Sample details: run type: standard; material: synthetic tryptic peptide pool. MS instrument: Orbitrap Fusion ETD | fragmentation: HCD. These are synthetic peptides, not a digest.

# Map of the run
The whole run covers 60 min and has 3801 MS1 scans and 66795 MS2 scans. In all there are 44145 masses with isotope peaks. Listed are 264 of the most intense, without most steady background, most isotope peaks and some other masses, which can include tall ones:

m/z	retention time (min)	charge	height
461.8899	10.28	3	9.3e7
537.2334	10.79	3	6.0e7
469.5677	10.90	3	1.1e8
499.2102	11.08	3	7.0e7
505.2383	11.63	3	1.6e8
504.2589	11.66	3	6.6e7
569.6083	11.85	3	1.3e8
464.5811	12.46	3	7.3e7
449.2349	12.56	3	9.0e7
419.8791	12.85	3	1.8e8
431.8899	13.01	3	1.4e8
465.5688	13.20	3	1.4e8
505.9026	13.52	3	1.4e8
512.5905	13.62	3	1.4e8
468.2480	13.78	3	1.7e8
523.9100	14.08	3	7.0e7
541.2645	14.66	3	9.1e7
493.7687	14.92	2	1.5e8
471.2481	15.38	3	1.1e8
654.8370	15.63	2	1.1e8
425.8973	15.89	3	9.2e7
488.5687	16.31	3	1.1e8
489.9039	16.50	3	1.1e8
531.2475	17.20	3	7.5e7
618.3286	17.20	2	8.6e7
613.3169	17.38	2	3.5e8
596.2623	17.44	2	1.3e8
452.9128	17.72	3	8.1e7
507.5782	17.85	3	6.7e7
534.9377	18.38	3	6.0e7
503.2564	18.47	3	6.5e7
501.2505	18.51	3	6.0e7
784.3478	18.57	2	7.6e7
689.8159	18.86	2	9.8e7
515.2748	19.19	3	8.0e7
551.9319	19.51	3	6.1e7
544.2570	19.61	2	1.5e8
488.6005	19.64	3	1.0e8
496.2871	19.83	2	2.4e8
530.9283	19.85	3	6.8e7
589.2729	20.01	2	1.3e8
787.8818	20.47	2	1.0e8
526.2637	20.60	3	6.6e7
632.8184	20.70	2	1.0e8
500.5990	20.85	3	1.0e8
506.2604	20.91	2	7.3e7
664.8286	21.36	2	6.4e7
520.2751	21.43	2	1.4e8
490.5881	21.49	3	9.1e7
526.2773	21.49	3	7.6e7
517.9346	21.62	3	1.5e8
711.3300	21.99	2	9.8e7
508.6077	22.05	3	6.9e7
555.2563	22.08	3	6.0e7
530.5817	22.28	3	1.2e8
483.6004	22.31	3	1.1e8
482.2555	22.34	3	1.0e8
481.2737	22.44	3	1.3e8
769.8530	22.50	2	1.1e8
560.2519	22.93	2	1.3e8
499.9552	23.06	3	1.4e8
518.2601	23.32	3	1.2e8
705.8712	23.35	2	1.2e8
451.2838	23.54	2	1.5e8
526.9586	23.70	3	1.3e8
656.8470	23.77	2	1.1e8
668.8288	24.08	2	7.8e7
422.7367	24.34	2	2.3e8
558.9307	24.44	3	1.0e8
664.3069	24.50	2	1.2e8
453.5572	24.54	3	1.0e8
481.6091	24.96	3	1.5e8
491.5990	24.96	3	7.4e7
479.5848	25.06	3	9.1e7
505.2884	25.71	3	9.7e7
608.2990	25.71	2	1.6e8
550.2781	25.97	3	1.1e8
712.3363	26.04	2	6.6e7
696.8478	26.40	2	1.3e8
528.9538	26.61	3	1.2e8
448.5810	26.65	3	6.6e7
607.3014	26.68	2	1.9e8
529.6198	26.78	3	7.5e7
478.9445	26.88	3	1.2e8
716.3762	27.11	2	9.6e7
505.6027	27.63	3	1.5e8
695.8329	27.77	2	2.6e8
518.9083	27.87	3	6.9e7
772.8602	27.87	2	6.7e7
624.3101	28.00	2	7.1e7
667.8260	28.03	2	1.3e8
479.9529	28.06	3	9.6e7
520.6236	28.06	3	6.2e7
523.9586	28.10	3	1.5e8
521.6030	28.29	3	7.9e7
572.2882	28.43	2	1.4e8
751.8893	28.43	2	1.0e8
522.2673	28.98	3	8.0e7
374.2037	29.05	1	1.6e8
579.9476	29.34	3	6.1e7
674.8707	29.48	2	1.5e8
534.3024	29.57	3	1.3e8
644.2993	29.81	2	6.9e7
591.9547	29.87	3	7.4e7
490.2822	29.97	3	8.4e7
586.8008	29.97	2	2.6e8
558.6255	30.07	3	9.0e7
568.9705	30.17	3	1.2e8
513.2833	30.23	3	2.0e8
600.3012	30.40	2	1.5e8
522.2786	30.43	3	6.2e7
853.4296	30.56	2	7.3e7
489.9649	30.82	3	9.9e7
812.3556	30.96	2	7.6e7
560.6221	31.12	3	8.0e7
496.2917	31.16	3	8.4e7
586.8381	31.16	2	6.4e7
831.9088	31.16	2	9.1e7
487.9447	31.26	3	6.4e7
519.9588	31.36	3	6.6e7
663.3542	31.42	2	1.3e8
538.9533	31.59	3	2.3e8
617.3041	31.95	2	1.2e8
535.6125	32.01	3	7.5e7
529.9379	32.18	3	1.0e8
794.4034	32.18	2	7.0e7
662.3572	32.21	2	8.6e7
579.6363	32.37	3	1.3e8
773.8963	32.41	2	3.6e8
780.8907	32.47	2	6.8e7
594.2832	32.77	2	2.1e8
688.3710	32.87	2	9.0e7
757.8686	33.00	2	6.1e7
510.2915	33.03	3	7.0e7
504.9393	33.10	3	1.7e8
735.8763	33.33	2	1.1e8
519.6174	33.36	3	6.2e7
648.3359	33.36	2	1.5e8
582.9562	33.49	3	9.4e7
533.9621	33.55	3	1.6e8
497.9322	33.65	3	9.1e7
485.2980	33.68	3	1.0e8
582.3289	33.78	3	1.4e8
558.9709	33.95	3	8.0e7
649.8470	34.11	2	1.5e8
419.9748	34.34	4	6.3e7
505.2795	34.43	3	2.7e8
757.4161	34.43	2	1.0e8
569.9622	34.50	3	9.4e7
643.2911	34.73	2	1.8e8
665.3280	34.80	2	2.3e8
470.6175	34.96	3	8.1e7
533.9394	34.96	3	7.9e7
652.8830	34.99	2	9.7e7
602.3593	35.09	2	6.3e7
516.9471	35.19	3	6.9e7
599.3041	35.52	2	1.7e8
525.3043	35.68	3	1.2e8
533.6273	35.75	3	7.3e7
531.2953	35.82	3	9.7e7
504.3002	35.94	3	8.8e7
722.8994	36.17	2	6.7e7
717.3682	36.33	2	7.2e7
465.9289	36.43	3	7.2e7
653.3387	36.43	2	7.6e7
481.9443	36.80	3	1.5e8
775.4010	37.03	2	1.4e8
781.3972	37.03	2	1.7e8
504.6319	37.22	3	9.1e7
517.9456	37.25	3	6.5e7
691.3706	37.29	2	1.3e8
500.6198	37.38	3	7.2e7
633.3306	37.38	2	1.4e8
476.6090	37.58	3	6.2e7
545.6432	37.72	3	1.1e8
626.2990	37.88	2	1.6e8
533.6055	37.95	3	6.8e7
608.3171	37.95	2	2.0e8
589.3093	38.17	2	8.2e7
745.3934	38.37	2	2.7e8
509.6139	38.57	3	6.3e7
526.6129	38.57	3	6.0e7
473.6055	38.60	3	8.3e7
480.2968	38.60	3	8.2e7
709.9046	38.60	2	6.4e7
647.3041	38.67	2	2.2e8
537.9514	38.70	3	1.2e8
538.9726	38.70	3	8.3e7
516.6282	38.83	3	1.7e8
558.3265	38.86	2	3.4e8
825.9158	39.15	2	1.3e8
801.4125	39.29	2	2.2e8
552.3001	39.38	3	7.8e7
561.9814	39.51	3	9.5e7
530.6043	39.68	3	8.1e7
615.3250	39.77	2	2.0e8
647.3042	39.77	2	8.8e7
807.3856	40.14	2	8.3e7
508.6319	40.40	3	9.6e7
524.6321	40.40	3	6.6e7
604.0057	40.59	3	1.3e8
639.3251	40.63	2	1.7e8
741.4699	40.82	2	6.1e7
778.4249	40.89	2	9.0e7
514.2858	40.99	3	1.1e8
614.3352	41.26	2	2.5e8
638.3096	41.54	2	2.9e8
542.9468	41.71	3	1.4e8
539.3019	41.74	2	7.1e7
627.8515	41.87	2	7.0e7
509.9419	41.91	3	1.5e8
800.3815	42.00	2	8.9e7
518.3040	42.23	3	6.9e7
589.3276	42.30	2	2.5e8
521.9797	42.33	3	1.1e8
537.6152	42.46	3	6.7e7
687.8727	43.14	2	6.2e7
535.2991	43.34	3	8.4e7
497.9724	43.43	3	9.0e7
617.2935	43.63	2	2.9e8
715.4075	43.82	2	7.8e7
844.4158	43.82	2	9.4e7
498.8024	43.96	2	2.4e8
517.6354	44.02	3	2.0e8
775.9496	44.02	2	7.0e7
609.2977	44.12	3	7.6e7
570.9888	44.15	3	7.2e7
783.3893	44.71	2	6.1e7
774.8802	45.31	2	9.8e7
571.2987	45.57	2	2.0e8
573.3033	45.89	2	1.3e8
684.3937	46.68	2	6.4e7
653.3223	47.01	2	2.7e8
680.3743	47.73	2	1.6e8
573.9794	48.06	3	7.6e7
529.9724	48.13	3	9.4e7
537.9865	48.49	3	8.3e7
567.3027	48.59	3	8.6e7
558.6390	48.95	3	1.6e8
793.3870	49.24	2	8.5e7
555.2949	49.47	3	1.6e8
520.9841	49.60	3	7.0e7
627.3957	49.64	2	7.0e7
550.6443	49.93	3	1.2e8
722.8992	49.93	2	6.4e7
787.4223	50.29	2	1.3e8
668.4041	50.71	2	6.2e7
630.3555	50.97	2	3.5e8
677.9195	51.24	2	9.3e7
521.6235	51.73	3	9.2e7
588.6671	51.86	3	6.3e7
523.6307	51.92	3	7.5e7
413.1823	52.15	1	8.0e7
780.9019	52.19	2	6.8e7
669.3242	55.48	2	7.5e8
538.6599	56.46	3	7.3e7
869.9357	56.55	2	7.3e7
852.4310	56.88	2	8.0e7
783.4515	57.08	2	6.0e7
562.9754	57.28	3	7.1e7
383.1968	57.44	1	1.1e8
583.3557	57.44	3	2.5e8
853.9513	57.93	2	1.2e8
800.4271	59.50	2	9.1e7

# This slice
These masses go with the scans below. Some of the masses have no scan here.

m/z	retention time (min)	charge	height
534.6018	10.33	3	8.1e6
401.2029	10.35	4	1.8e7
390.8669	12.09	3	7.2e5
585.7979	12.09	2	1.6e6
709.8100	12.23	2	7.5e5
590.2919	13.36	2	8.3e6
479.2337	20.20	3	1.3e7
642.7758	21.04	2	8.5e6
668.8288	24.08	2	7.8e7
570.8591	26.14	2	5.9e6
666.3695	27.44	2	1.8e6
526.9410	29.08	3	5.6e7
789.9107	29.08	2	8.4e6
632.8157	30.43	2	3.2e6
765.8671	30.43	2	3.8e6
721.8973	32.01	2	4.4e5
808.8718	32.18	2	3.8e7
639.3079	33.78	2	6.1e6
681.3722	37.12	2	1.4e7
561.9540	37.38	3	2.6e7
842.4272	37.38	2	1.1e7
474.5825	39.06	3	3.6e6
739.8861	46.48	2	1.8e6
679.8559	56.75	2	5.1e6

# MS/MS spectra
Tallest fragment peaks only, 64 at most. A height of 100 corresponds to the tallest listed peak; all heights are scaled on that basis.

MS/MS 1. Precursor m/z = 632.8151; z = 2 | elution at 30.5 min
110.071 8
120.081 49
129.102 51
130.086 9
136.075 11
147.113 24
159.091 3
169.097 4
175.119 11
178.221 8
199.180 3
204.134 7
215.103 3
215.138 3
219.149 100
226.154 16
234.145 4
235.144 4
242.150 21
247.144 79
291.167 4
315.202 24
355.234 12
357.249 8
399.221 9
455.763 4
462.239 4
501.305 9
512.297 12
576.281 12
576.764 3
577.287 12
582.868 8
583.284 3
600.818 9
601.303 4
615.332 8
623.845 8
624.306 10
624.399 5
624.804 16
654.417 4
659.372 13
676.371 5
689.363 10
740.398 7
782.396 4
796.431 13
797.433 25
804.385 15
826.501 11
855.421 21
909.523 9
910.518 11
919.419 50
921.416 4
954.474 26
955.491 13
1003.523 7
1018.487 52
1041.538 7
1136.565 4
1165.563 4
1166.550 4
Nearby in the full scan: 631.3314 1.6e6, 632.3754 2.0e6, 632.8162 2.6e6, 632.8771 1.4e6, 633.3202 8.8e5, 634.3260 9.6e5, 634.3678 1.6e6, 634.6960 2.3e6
Peak identities: 147.11 [y1] | 315.20 [y3] | 462.24 [y4] | 804.39 [y7] | 919.42 [y8] | 1018.49 [y9] | 1165.56 [y10] | 583.28 [y10++] | 247.14 [b2] | 129.10 [y1-H2O] | 130.09 [y1-NH3] | 740.40 [y7-CH4SO] | 855.42 [y8-CH4SO] | 219.15 [a2] | 600.82 [parent-CH4SO++] | 624.31 [parent-NH3++] | 169.10 [internal PA] | 215.10 [internal VD] | 120.08 [immonium F] | 1166.55 [y10 13C]
Proposed peptides:
1. VFVDDLNM[+15.9949]PAK: firm, 99%

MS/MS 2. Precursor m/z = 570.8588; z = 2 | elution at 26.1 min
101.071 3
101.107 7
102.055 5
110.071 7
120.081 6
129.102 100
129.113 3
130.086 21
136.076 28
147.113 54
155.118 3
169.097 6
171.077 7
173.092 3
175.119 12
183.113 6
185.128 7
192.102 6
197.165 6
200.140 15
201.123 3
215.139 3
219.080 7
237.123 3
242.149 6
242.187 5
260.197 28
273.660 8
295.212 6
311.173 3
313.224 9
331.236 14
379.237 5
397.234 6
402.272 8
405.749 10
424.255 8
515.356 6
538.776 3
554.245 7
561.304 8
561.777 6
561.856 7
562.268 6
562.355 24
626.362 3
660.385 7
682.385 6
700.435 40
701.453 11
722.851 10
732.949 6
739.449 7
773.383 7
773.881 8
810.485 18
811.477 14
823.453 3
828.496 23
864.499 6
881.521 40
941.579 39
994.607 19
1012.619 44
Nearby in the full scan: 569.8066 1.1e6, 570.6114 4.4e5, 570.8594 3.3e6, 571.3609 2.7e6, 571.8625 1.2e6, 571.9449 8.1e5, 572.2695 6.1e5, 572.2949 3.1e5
Peak identities: 147.11 [y1] | 260.20 [y2] | 331.24 [y3] | 402.27 [y4] | 515.36 [y5] | 700.44 [y7] | 828.50 [y8] | 941.58 [y9] | 1012.62 [y10] | 200.14 [b2] | 313.22 [b3] | 626.36 [b6] | 739.45 [b7] | 810.49 [b8] | 405.75 [b8++] | 881.52 [b9] | 994.61 [b10] | 129.10 [y1-H2O] | 130.09 [y1-NH3] | 242.19 [y2-H2O] | 811.48 [y8-NH3] | 183.11 [b2-NH3] | 295.21 [b3-H2O] | 424.26 [b4-NH3] | 397.23 [b8-NH3++] | 864.50 [b9-NH3] | 101.11 [a1] | 561.86 [parent-H2O++] | 185.13 [internal AL] | 242.15 [internal LQ] | 101.07 [immonium Q]
Proposed peptides:
1. KALQGQLAALK: firm, 99%

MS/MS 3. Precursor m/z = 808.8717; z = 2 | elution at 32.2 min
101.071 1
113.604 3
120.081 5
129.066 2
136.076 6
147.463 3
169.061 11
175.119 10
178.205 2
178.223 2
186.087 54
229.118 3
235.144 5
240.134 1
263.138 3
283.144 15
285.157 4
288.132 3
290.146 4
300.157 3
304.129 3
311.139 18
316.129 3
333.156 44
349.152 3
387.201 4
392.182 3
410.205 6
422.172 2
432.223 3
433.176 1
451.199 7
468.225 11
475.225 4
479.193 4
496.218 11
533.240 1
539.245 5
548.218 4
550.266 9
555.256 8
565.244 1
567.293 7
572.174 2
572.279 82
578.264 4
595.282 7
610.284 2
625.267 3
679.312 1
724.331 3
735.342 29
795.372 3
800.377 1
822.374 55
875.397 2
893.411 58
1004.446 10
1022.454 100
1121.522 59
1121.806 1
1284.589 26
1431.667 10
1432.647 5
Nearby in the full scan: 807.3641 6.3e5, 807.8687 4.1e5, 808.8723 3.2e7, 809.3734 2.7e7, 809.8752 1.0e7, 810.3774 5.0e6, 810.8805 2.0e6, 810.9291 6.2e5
Peak identities: 175.12 [y1] | 290.15 [y2] | 475.23 [y4] | 572.28 [y5] | 735.34 [y6] | 822.37 [y7] | 893.41 [y8] | 1022.45 [y9] | 1121.52 [y10] | 1284.59 [y11] | 1431.67 [y12] | 186.09 [b2] | 333.16 [b3] | 496.22 [b4] | 595.28 [b5] | 724.33 [b6] | 795.37 [b7] | 555.26 [y5-NH3] | 875.40 [y8-H2O] | 1004.45 [y9-H2O] | 169.06 [b2-NH3] | 316.13 [b3-NH3] | 479.19 [b4-NH3] | 578.26 [b5-NH3] | 468.23 [a4] | 567.29 [a5] | 229.12 [internal VE] | 235.14 [internal YV-CO] | 263.14 [internal YV] | 283.14 [internal PGQ] | 300.16 [internal VEA] | 311.14 [internal FY] | 392.18 [internal YVE] | 410.21 [internal FYV] | 539.25 [internal FYVE] | 101.07 [immonium Q] | 120.08 [immonium F] | 136.08 [immonium Y] | 1432.65 [y12 13C]
Proposed peptides:
1. GQFYVEASYPGQDR: firm, 99%

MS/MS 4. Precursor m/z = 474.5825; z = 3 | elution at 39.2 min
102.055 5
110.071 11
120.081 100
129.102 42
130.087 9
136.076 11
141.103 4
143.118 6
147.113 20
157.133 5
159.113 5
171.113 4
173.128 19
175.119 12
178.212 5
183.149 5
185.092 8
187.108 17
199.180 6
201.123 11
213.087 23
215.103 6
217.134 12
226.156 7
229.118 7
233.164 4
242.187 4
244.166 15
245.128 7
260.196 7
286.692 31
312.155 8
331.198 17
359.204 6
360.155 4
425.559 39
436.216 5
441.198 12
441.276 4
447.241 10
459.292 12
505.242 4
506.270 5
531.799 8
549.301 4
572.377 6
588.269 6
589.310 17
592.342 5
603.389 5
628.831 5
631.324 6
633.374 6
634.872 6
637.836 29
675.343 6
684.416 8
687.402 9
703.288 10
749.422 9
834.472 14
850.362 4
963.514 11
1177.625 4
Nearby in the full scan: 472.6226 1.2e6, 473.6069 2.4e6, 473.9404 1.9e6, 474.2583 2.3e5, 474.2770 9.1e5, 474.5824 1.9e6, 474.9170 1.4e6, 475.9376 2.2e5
Peak identities: 147.11 [y1] | 244.17 [y2] | 331.20 [y3] | 459.29 [y4] | 572.38 [y5] | 286.69 [y5++] | 687.40 [y6] | 834.47 [y7] | 963.51 [y8] | 531.80 [y9++] | 589.31 [y10++] | 637.84 [y11++] | 425.56 [y11+++] | 245.13 [b2] | 360.16 [b3] | 588.27 [b5] | 850.36 [b7] | 129.10 [y1-H2O] | 130.09 [y1-NH3] | 226.16 [y2-H2O] | 441.28 [y4-H2O] | 628.83 [y11-H2O++] | 217.13 [a2] | 185.09 [internal SP] | 187.11 [internal DV-CO] | 201.12 [internal VE-CO] | 213.09 [internal PD] | 215.10 [internal DV] | 229.12 [internal VE] | 242.19 [internal IK] | 312.16 [internal PDV] | 441.20 [internal PDVE] | 703.29 [internal PDVEFD] | 102.06 [immonium E] | 120.08 [immonium F]
Proposed peptides:
1. FPDVEFDIKSPK: firm, 99%

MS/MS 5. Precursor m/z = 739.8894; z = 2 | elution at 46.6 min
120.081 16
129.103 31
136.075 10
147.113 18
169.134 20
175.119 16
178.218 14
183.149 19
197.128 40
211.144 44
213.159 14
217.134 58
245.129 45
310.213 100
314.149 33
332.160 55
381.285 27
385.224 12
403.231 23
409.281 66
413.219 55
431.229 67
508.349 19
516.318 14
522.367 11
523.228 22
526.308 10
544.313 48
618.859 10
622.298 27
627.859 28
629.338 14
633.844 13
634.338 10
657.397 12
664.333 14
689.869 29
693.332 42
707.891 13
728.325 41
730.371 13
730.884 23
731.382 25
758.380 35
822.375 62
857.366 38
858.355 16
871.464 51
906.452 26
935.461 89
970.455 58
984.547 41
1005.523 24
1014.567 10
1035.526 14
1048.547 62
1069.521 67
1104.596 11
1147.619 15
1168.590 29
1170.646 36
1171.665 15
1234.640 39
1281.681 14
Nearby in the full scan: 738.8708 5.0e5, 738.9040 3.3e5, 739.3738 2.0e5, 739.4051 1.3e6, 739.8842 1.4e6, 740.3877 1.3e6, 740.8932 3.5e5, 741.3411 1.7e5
Peak identities: 175.12 [y1] | 523.23 [y4] | 622.30 [y5] | 693.33 [y6] | 822.38 [y7] | 935.46 [y8] | 1048.55 [y9] | 1147.62 [y10] | 1234.64 [y11] | 245.13 [b2] | 332.16 [b3] | 431.23 [b4] | 544.31 [b5] | 657.40 [b6] | 629.34 [y6-CH4SO] | 758.38 [y7-CH4SO] | 871.46 [y8-CH4SO] | 984.55 [y9-CH4SO] | 1170.65 [y11-CH4SO] | 314.15 [b3-H2O] | 413.22 [b4-H2O] | 526.31 [b5-H2O] | 217.13 [a2] | 403.23 [a4] | 516.32 [a5] | 707.89 [parent-CH4SO++] | 730.88 [parent-H2O++] | 731.38 [parent-NH3++] | 213.16 [internal VI] | 120.08 [immonium F] | 1171.67 [y11-CH4SO 13C]
Proposed peptides:
1. PFSVIIEAVSNM[+15.9949]R: firm, 99%

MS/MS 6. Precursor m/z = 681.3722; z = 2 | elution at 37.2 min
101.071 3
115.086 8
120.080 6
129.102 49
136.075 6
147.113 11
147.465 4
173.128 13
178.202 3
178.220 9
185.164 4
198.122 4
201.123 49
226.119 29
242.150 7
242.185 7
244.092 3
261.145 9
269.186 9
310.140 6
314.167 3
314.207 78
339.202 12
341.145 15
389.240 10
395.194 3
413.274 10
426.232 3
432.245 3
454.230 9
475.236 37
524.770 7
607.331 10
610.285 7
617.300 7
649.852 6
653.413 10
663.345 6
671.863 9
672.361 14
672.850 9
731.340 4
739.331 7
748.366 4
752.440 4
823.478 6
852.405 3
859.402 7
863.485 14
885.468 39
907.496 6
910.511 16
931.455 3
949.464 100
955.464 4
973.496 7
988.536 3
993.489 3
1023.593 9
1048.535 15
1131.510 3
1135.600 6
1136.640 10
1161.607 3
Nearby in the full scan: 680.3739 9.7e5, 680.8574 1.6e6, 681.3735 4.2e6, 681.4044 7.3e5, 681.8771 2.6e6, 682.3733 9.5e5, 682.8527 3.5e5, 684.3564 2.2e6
Peak identities: 147.11 [y1] | 395.19 [y3] | 610.29 [y5] | 739.33 [y6] | 852.41 [y7] | 949.46 [y8] | 475.24 [y8++] | 1048.54 [y9] | 524.77 [y9++] | 1161.61 [y10] | 201.12 [b2] | 314.21 [b3] | 413.27 [b4] | 752.44 [b7] | 129.10 [y1-H2O] | 885.47 [y8-CH4SO] | 931.46 [y8-H2O] | 173.13 [a2] | 672.36 [parent-H2O++] | 672.85 [parent-NH3++] | 101.07 [immonium Q]
Proposed peptides:
1. SLIVPLESQM[+15.9949]TK: firm, 99%

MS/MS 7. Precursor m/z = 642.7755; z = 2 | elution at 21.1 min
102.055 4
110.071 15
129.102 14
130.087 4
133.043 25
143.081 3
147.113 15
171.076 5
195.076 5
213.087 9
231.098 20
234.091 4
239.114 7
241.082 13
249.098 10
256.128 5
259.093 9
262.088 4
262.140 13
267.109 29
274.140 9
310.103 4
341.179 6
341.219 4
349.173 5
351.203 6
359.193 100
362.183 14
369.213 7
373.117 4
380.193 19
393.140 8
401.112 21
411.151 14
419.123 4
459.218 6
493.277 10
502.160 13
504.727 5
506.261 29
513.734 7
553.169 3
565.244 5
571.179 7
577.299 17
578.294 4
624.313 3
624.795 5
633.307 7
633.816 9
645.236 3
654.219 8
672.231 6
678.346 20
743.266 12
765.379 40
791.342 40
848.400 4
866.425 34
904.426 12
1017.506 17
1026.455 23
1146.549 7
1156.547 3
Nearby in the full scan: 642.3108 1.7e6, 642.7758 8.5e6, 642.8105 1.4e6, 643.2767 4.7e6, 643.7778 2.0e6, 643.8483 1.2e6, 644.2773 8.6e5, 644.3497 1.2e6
Peak identities: 147.11 [y1] | 262.14 [y2] | 359.19 [y3] | 506.26 [y4] | 577.30 [y5] | 678.35 [y6] | 765.38 [y7] | 866.43 [y8] | 1026.46 [y9] | 513.73 [y9++] | 259.09 [b2] | 419.12 [b3] | 129.10 [y1-H2O] | 130.09 [y1-NH3] | 341.18 [y3-H2O] | 504.73 [y9-H2O++] | 241.08 [b2-H2O] | 401.11 [b3-H2O] | 502.16 [b4-H2O] | 102.06 [a1] | 231.10 [a2] | 213.09 [internal PD] | 234.09 [internal C[+57.0215]T-CO] | 262.09 [internal C[+57.0215]T] | 133.04 [immonium C(cam)] | 578.29 [y5 13C]
Proposed peptides:
1. EEC[+57.0215]TSTAFPDK: firm, 99%

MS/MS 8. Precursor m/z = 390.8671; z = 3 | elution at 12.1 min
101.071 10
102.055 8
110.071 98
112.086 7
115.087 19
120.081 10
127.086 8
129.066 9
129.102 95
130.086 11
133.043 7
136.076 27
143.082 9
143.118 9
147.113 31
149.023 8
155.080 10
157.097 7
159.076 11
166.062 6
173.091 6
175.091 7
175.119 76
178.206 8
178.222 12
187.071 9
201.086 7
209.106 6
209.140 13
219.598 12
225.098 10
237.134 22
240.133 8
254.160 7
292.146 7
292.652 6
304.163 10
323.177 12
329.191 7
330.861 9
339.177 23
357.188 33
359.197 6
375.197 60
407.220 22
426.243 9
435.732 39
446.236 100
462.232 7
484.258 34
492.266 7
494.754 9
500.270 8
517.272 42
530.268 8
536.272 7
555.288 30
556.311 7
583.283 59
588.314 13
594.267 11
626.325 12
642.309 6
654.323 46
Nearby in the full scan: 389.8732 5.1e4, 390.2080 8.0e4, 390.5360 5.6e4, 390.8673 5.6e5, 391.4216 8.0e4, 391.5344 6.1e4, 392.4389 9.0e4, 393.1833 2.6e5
Peak identities: 175.12 [y1] | 304.16 [y2] | 375.20 [y3] | 446.24 [y4] | 517.27 [y5] | 588.31 [y6] | 357.19 [b3] | 583.28 [b5] | 292.15 [b5++] | 654.32 [b6] | 339.18 [b3-H2O] | 102.06 [a1] | 329.19 [a3] | 555.29 [a5] | 626.33 [a6] | 112.09 [immonium R-NH3]
Proposed peptides:
1. ERAPEAAAAER: firm, 99%

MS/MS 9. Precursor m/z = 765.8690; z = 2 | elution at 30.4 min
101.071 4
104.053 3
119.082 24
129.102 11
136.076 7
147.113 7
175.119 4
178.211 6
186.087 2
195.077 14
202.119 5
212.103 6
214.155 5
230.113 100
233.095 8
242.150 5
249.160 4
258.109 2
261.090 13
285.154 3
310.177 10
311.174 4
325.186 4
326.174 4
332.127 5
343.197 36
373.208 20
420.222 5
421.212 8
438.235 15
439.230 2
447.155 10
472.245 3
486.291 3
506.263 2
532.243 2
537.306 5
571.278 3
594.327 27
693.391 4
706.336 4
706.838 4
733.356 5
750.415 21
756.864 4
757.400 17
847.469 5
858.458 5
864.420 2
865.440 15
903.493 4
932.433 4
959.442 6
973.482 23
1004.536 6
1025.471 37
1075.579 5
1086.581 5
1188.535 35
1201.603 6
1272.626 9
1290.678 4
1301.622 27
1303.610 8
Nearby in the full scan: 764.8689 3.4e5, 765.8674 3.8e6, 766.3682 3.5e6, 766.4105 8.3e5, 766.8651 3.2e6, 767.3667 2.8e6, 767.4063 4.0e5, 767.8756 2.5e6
Peak identities: 147.11 [y1] | 310.18 [y2] | 438.24 [y3] | 537.31 [y4] | 594.33 [y5] | 693.39 [y6] | 750.42 [y7] | 865.44 [y8] | 1025.47 [y9] | 1188.54 [y10] | 1301.62 [y11] | 230.11 [b2] | 343.20 [b3] | 506.26 [b4] | 129.10 [y1-H2O] | 420.22 [y3-H2O] | 421.21 [y3-NH3] | 706.34 [y12-H2O++] | 212.10 [b2-H2O] | 325.19 [b3-H2O] | 326.17 [b3-NH3] | 202.12 [a2] | 756.86 [parent-H2O++] | 214.16 [internal QL-CO] | 242.15 [internal QL] | 285.15 [internal GVQ] | 101.07 [immonium Q] | 136.08 [immonium Y] | 311.17 [y2 13C] | 706.84 [y12-H2O++ 13C]
Proposed peptides:
1. TQLYC[+57.0215]DGVGVQYK: firm, 99%

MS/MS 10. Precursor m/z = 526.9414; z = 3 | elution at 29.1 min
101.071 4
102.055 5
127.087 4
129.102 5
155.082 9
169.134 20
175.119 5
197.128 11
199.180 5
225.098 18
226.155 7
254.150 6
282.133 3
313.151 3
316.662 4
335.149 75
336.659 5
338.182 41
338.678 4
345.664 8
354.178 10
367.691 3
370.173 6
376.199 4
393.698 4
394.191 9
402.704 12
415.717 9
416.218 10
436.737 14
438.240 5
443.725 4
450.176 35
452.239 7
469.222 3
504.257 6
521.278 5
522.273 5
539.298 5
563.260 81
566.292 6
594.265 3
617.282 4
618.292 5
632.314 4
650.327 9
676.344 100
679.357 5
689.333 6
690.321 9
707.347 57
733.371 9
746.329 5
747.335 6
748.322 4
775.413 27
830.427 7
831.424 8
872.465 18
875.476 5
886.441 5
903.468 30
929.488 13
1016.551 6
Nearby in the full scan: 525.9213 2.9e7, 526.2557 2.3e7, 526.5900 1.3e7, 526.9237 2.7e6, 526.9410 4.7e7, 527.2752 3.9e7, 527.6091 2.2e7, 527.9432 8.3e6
Peak identities: 175.12 [y1] | 335.15 [y2] | 450.18 [y3] | 563.26 [y4] | 282.13 [y4++] | 676.34 [y5] | 338.68 [y5++] | 775.41 [y6] | 872.47 [y7] | 436.74 [y7++] | 929.49 [y8] | 225.10 [b2] | 338.18 [b3] | 650.33 [b6] | 707.35 [b7] | 354.18 [b7++] | 402.70 [b8++] | 903.47 [b9] | 452.24 [b9++] | 1016.55 [b10] | 504.26 [b5-H2O] | 632.31 [b6-H2O] | 316.66 [b6-H2O++] | 689.33 [b7-H2O] | 690.32 [b7-NH3] | 345.66 [b7-NH3++] | 393.70 [b8-H2O++] | 394.19 [b8-NH3++] | 886.44 [b9-NH3] | 443.73 [b9-NH3++] | 679.36 [a7] | 875.48 [a9] | 127.09 [internal GP-CO] | 155.08 [internal GP] | 169.13 [internal PV-CO] | 197.13 [internal PV] | 254.15 [internal GPV] | 313.15 [internal PSQ] | 370.17 [internal PSQG] | 566.29 [internal PSQGPV] | 101.07 [immonium Q]
Proposed peptides:
1. SHLPSQGPVIIDC[+57.0215]R: firm, 99%

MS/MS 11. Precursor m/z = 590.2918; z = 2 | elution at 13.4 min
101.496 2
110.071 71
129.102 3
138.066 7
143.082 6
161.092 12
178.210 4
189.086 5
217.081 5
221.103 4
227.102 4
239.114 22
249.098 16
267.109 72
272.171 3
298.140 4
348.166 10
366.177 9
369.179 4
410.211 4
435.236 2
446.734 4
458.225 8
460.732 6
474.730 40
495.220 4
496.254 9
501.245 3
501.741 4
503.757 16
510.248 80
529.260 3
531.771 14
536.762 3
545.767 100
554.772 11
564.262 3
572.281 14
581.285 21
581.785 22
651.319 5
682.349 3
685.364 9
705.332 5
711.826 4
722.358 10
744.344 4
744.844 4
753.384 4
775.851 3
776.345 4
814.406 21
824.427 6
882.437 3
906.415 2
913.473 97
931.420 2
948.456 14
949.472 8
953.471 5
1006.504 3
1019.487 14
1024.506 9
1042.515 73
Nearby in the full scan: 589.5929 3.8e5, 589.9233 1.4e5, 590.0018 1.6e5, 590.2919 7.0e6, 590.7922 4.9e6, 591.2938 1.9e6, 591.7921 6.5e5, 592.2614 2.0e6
Peak identities: 161.09 [y2] | 458.23 [y5] | 529.26 [y6] | 685.36 [y7] | 814.41 [y8] | 913.47 [y9] | 1042.52 [y10] | 267.11 [b2] | 366.18 [b3] | 495.22 [b4] | 651.32 [b5] | 722.36 [b6] | 410.21 [b7++] | 948.46 [b8] | 474.73 [b8++] | 1019.49 [b9] | 510.25 [b9++] | 545.77 [b10++] | 143.08 [y2-H2O] | 1024.51 [y10-H2O] | 249.10 [b2-H2O] | 348.17 [b3-H2O] | 705.33 [b6-NH3] | 931.42 [b8-NH3] | 501.25 [b9-H2O++] | 501.74 [b9-NH3++] | 536.76 [b10-H2O++] | 239.11 [a2] | 581.29 [parent-H2O++] | 227.10 [internal PE] | 298.14 [internal APE] | 369.18 [internal APEA] | 110.07 [immonium H] | 581.79 [parent-H2O++ 13C] | 949.47 [b8 13C]
Proposed peptides:
1. HEVERAPEAAA: firm, 99%

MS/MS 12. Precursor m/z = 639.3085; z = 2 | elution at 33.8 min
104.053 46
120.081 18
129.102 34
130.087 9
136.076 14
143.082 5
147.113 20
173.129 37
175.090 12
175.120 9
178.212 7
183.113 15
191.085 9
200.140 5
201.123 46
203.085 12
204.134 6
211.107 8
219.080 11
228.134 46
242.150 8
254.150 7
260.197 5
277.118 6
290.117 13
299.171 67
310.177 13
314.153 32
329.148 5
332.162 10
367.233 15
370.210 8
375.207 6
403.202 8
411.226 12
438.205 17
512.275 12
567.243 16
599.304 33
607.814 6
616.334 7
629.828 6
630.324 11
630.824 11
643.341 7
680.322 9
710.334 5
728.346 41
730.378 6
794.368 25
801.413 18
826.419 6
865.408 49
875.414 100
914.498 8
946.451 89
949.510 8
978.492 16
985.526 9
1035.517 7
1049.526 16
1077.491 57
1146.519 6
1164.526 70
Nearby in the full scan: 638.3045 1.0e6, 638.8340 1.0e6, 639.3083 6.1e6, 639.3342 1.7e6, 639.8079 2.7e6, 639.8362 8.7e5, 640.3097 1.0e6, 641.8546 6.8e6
Peak identities: 147.11 [y1] | 310.18 [y2] | 411.23 [y3] | 512.28 [y4] | 599.30 [y5] | 728.35 [y6] | 875.41 [y7] | 946.45 [y8] | 1077.49 [y9] | 1164.53 [y10] | 201.12 [b2] | 332.16 [b3] | 403.20 [b4] | 129.10 [y1-H2O] | 130.09 [y1-NH3] | 710.33 [y6-H2O] | 1146.52 [y10-H2O] | 183.11 [b2-H2O] | 314.15 [b3-H2O] | 173.13 [a2] | 375.21 [a4] | 175.09 [internal MA-CO] | 191.09 [internal SM-CO] | 203.09 [internal MA] | 219.08 [internal SM] | 277.12 [internal FE] | 290.12 [internal SMA] | 104.05 [immonium M] | 120.08 [immonium F] | 136.08 [immonium Y]
Proposed peptides:
1. ISMAFESTTYK: firm, 99%

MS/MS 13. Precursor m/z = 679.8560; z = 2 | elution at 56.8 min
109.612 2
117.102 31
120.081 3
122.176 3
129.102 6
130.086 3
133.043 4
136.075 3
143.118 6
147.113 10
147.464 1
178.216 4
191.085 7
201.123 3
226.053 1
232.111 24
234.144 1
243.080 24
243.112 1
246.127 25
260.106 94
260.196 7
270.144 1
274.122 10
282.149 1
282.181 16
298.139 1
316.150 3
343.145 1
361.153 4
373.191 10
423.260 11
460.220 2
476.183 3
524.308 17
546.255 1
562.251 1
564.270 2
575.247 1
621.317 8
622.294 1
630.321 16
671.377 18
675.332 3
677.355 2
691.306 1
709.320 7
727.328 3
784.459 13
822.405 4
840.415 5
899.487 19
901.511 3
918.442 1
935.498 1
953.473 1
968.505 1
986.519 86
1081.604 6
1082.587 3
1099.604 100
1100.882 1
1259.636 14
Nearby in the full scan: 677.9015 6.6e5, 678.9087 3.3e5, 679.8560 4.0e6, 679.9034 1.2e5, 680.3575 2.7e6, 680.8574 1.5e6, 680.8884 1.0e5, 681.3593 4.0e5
Peak identities: 147.11 [y1] | 260.20 [y2] | 423.26 [y3] | 524.31 [y4] | 671.38 [y5] | 784.46 [y6] | 899.49 [y7] | 986.52 [y8] | 1099.60 [y9] | 1259.64 [y10] | 630.32 [y10++] | 260.11 [b2] | 373.19 [b3] | 460.22 [b4] | 575.25 [b5] | 129.10 [y1-H2O] | 130.09 [y1-NH3] | 968.51 [y8-H2O] | 621.32 [y10-H2O++] | 918.44 [b8-H2O] | 232.11 [a2] | 201.12 [internal LS] | 246.13 [internal C[+57.0215]L-CO] | 274.12 [internal C[+57.0215]L] | 298.14 [internal LSD-H2O] | 316.15 [internal LSD] | 343.15 [internal C[+57.0215]LS-H2O] | 361.15 [internal C[+57.0215]LS] | 476.18 [internal C[+57.0215]LSD] | 120.08 [immonium F] | 133.04 [immonium C(cam)] | 136.08 [immonium Y]
Proposed peptides:
1. VC[+57.0215]LSDLFTYLK: firm, 99%

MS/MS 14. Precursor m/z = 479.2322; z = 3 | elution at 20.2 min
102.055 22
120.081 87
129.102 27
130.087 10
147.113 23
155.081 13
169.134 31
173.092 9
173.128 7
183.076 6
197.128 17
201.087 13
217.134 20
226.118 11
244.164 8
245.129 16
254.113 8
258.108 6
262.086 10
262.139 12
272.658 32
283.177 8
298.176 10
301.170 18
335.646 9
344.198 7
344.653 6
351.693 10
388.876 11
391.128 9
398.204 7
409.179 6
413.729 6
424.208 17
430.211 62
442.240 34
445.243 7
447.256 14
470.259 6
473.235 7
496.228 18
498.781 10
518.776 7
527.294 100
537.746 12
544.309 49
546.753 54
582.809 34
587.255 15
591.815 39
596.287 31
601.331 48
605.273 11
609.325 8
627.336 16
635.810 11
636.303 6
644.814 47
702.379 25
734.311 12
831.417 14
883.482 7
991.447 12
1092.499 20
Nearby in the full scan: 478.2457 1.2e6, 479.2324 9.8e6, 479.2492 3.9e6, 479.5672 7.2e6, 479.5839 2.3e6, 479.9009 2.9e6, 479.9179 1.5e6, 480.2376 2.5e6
Peak identities: 147.11 [y1] | 262.14 [y2] | 447.26 [y4] | 544.31 [y5] | 272.66 [y5++] | 601.33 [y6] | 301.17 [y6++] | 702.38 [y7] | 351.69 [y7++] | 831.42 [y8] | 991.45 [y9] | 496.23 [y9++] | 1092.50 [y10] | 546.75 [y10++] | 596.29 [y11++] | 644.81 [y12++] | 430.21 [y12+++] | 245.13 [b2] | 344.20 [b3] | 445.24 [b4] | 605.27 [b5] | 734.31 [b6] | 129.10 [y1-H2O] | 130.09 [y1-NH3] | 537.75 [y10-H2O++] | 635.81 [y12-H2O++] | 217.13 [a2] | 473.24 [parent-H2O+++] | 155.08 [internal GP] | 169.13 [internal PV-CO] | 197.13 [internal PV] | 262.09 [internal TC[+57.0215]] | 283.18 [internal PGK] | 298.18 [internal PVT] | 391.13 [internal TC[+57.0215]E] | 398.20 [internal PGKD] | 587.26 [internal PVTC[+57.0215]E] | 102.06 [immonium E] | 120.08 [immonium F] | 636.30 [y12-H2O++ 13C]
Proposed peptides:
1. FPVTC[+57.0215]ETGPGKDK: good, 90%

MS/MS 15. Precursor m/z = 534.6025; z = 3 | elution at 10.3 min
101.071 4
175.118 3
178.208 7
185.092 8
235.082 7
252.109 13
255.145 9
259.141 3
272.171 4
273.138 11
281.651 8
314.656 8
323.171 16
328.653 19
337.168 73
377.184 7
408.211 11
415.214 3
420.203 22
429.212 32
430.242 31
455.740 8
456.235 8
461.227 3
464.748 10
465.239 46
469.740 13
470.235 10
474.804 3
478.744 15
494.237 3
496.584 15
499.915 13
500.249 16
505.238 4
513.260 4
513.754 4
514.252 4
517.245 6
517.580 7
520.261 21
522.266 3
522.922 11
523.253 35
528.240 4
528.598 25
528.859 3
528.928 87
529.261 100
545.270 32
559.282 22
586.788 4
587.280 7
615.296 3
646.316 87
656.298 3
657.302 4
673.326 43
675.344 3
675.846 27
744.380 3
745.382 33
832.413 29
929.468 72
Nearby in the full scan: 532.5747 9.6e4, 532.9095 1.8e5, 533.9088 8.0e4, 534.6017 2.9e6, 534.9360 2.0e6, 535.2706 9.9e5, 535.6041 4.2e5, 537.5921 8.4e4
Peak identities: 175.12 [y1] | 272.17 [y2] | 430.24 [y4] | 559.28 [y5] | 646.32 [y6] | 745.38 [y7] | 832.41 [y8] | 929.47 [y9] | 465.24 [y9++] | 529.26 [y10++] | 675.85 [y12++] | 744.38 [y13++] | 496.58 [y13+++] | 252.11 [b2] | 408.21 [b3] | 545.27 [b4] | 273.14 [b4++] | 673.33 [b5] | 337.17 [b5++] | 429.21 [b7++] | 478.74 [b8++] | 522.27 [b9++] | 586.79 [b10++] | 615.30 [b11++] | 255.15 [y2-NH3] | 314.66 [y6-H2O++] | 456.24 [y9-H2O++] | 520.26 [y10-H2O++] | 235.08 [b2-NH3] | 528.24 [b4-NH3] | 656.30 [b5-NH3] | 328.65 [b5-NH3++] | 377.18 [b6-NH3++] | 420.20 [b7-H2O++] | 469.74 [b8-H2O++] | 470.24 [b8-NH3++] | 513.26 [b9-H2O++] | 513.75 [b9-NH3++] | 657.30 [b12-NH3++] | 528.60 [parent-H2O+++] | 528.93 [parent-NH3+++] | 185.09 [internal PS] | 101.07 [immonium Q] | 514.25 [b9-NH3++ 13C]
Proposed peptides:
1. NHRHQPSVSEGTPR: firm, 99%

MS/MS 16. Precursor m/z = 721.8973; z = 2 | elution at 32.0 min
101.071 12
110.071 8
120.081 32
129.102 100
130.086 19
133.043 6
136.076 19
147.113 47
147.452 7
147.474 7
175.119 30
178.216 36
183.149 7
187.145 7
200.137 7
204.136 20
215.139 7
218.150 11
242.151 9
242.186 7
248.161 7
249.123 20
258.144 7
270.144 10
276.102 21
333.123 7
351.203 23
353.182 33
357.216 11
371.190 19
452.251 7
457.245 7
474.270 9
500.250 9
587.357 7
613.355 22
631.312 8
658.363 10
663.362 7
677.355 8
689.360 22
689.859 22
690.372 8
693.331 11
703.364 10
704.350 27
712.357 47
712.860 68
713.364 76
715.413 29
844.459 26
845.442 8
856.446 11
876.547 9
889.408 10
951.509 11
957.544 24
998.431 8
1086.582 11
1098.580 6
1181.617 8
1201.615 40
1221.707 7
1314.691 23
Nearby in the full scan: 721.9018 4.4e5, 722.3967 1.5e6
Peak identities: 147.11 [y1] | 218.15 [y2] | 474.27 [y4] | 587.36 [y5] | 715.41 [y7] | 844.46 [y8] | 957.54 [y9] | 1086.58 [y10] | 1201.62 [y11] | 1314.69 [y12] | 242.19 [b2] | 357.22 [b3] | 856.45 [b8] | 129.10 [y1-H2O] | 130.09 [y1-NH3] | 200.14 [y2-H2O] | 457.25 [y4-NH3] | 951.51 [b9-H2O] | 242.15 [internal GAL] | 371.19 [internal LEGA] | 101.07 [immonium Q]
Proposed peptides:
1. KLDELEGALQQAK: firm, 99%

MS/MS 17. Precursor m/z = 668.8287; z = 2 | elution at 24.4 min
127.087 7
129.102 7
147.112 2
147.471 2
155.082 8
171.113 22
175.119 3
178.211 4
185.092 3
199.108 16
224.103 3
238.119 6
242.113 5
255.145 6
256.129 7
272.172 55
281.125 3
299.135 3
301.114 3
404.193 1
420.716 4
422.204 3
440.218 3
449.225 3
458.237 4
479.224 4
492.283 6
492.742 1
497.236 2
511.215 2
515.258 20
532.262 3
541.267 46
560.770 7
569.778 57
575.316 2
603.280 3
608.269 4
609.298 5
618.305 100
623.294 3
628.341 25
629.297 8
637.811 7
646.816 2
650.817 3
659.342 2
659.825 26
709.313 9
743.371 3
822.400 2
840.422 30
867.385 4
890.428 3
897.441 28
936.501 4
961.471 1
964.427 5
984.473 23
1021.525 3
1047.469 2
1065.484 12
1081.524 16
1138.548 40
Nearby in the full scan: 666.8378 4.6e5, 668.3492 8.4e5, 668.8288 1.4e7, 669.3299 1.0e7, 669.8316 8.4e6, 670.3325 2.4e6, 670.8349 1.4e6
Peak identities: 175.12 [y1] | 272.17 [y2] | 458.24 [y4] | 515.26 [y5] | 628.34 [y6] | 743.37 [y7] | 840.42 [y8] | 420.72 [y8++] | 897.44 [y9] | 449.23 [y9++] | 984.47 [y10] | 492.74 [y10++] | 1081.52 [y11] | 541.27 [y11++] | 1138.55 [y12] | 569.78 [y12++] | 618.31 [y13++] | 199.11 [b2] | 256.13 [b3] | 440.22 [b5] | 497.24 [b6] | 709.31 [b8] | 822.40 [b9] | 1065.48 [b12] | 255.15 [y2-NH3] | 532.26 [y11-H2O++] | 560.77 [y12-H2O++] | 609.30 [y13-H2O++] | 238.12 [b3-H2O] | 422.20 [b5-H2O] | 479.22 [b6-H2O] | 1047.47 [b12-H2O] | 171.11 [a2] | 659.83 [parent-H2O++] | 127.09 [internal PG-CO] | 155.08 [internal PG] | 185.09 [internal PS] | 224.10 [internal GPS-H2O] | 242.11 [internal GPS] | 299.14 [internal GPSG]
Proposed peptides:
1. TPGPSGPDLGGEPR: firm, 99%

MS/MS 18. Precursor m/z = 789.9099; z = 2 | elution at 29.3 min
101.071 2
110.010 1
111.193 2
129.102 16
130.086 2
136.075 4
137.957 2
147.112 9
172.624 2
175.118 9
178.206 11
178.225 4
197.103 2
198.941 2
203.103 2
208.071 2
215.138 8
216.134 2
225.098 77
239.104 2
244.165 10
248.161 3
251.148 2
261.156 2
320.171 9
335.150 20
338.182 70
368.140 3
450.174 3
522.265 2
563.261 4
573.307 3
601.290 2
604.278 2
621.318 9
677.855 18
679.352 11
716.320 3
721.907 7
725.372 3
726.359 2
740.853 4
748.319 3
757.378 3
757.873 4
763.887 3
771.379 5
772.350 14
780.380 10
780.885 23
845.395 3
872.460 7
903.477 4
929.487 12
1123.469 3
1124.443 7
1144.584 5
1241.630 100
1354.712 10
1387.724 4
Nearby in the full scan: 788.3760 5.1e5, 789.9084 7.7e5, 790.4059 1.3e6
The same neutral mass as scan 10, in a different charge state and at about the same time. Shared peaks include that scan's b3, b9, y1, y2, y3, y4, y7 and y8.
Peak identities: 175.12 [y1] | 335.15 [y2] | 450.17 [y3] | 563.26 [y4] | 872.46 [y7] | 929.49 [y8] | 1144.58 [y10] | 1241.63 [y11] | 621.32 [y11++] | 1354.71 [y12] | 677.86 [y12++] | 225.10 [b2] | 338.18 [b3] | 522.27 [b5] | 903.48 [b9] | 320.17 [b3-H2O] | 197.10 [a2] | 251.15 [internal HL] | 101.07 [immonium Q]
Proposed peptides:
1. SHLPSQGPVIIDC[+57.0215]R: firm, 99%

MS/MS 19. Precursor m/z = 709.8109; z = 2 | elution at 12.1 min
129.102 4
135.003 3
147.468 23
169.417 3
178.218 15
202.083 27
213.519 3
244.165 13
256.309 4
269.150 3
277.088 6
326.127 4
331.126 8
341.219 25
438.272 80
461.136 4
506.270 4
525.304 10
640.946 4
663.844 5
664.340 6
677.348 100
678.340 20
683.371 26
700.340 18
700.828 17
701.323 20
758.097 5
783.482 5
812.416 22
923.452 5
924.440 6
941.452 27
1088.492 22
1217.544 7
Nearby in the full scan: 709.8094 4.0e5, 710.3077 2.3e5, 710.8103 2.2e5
Peak identities: 244.17 [y2] | 341.22 [y3] | 438.27 [y4] | 525.30 [y5] | 683.37 [y7] | 812.42 [y8] | 941.45 [y9] | 1088.49 [y10] | 1217.54 [y11] | 202.08 [b2] | 331.13 [b3] | 129.10 [y1-H2O] | 923.45 [y9-H2O] | 924.44 [y9-NH3] | 461.14 [b4-NH3] | 277.09 [internal EM[+15.9949]]
Proposed peptides:
1. SNEM[+15.9949]EESASPPPK: firm, 99%

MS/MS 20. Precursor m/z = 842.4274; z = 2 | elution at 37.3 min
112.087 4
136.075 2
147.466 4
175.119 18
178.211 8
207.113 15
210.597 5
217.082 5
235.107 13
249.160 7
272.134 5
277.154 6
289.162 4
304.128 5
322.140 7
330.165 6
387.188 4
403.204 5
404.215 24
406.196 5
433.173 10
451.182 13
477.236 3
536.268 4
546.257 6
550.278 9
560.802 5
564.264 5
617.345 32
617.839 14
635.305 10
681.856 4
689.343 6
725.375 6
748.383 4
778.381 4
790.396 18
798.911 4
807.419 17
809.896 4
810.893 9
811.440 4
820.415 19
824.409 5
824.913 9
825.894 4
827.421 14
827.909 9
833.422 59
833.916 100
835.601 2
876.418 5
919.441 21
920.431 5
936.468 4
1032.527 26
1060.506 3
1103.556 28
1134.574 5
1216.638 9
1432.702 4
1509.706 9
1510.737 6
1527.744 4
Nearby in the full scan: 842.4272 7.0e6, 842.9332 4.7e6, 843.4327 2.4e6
Peak identities: 175.12 [y1] | 289.16 [y2] | 403.20 [y3] | 550.28 [y4] | 807.42 [y6] | 936.47 [y7] | 560.80 [y9++] | 617.35 [y10++] | 681.86 [y11++] | 725.38 [y12++] | 798.91 [y13++] | 235.11 [b2] | 322.14 [b3] | 451.18 [b4] | 564.26 [b5] | 635.31 [b6] | 748.38 [b7] | 1134.57 [b10] | 1509.71 [b13] | 272.13 [y2-NH3] | 689.34 [y5-NH3] | 790.40 [y6-NH3] | 919.44 [y7-NH3] | 1032.53 [y8-NH3] | 1103.56 [y9-NH3] | 1216.64 [y10-NH3] | 1432.70 [y12-NH3] | 304.13 [b3-H2O] | 433.17 [b4-H2O] | 546.26 [b5-H2O] | 207.11 [a2] | 536.27 [a5] | 833.42 [parent-H2O++] | 833.92 [parent-NH3++] | 217.08 [internal SE] | 330.17 [internal SEL] | 477.24 [internal FSEL] | 112.09 [immonium R-NH3] | 617.84 [y10++ 13C] | 920.43 [y7-NH3 13C]
Proposed peptides:
1. SFSELALETRFNNR: firm, 99%

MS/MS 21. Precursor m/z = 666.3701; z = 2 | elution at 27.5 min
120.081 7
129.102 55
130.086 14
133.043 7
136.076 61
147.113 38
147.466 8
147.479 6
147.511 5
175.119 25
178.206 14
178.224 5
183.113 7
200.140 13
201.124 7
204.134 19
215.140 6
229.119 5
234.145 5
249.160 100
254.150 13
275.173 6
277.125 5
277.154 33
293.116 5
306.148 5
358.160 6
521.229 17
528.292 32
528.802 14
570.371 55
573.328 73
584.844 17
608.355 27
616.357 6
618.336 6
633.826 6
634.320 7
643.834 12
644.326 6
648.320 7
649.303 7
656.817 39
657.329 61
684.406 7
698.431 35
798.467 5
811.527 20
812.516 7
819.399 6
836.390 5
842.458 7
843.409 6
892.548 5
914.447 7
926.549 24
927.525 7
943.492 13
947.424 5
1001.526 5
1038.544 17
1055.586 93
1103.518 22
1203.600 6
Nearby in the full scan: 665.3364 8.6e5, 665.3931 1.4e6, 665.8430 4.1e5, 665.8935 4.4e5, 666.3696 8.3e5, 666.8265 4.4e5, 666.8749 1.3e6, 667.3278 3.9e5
Peak identities: none made
Proposed peptides: no reliable match

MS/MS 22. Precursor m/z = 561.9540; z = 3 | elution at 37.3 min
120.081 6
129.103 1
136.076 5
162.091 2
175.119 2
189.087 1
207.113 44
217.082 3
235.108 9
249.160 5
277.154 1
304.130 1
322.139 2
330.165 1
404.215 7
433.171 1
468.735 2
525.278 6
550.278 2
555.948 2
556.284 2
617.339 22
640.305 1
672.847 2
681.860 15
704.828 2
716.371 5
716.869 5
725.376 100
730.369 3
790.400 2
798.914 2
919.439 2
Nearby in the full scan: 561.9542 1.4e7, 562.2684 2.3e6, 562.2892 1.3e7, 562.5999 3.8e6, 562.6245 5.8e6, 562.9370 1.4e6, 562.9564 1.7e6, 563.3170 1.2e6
The same neutral mass as scan 20, at another charge and at about the same time. Recurring here: that scan's b2, b3, y1, y4, y10++, y11++, y12++ and y13++.
Peak identities: 175.12 [y1] | 550.28 [y4] | 404.22 [y6++] | 468.74 [y7++] | 525.28 [y8++] | 617.34 [y10++] | 681.86 [y11++] | 725.38 [y12++] | 798.91 [y13++] | 235.11 [b2] | 322.14 [b3] | 790.40 [y6-NH3] | 919.44 [y7-NH3] | 716.37 [y12-H2O++] | 716.87 [y12-NH3++] | 304.13 [b3-H2O] | 433.17 [b4-H2O] | 207.11 [a2] | 555.95 [parent-H2O+++] | 556.28 [parent-NH3+++] | 189.09 [internal SE-CO] | 217.08 [internal SE] | 330.17 [internal SEL] | 120.08 [immonium F]
Proposed peptides:
1. SFSELALETRFNNR: firm, 99%

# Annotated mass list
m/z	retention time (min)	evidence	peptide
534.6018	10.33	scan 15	NHRHQPSVSEGTPR
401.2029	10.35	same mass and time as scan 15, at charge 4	NHRHQPSVSEGTPR
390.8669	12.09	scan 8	ERAPEAAAAER
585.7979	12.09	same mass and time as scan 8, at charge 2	ERAPEAAAAER
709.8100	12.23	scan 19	SNEM[+15.9949]EESASPPPK
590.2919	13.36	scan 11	HEVERAPEAAA
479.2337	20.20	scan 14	FPVTC[+57.0215]ETGPGKDK
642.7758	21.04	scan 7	EEC[+57.0215]TSTAFPDK
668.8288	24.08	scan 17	TPGPSGPDLGGEPR
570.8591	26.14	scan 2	KALQGQLAALK
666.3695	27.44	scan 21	unknown
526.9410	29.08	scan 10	SHLPSQGPVIIDC[+57.0215]R
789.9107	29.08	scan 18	SHLPSQGPVIIDC[+57.0215]R
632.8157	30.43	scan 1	VFVDDLNM[+15.9949]PAK
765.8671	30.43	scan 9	TQLYC[+57.0215]DGVGVQYK
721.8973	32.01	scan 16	KLDELEGALQQAK
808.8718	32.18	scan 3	GQFYVEASYPGQDR
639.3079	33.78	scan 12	ISMAFESTTYK
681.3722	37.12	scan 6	SLIVPLESQM[+15.9949]TK
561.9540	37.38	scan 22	SFSELALETRFNNR
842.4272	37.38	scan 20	SFSELALETRFNNR
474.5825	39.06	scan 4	FPDVEFDIKSPK
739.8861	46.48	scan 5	PFSVIIEAVSNM[+15.9949]R
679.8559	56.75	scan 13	VC[+57.0215]LSDLFTYLK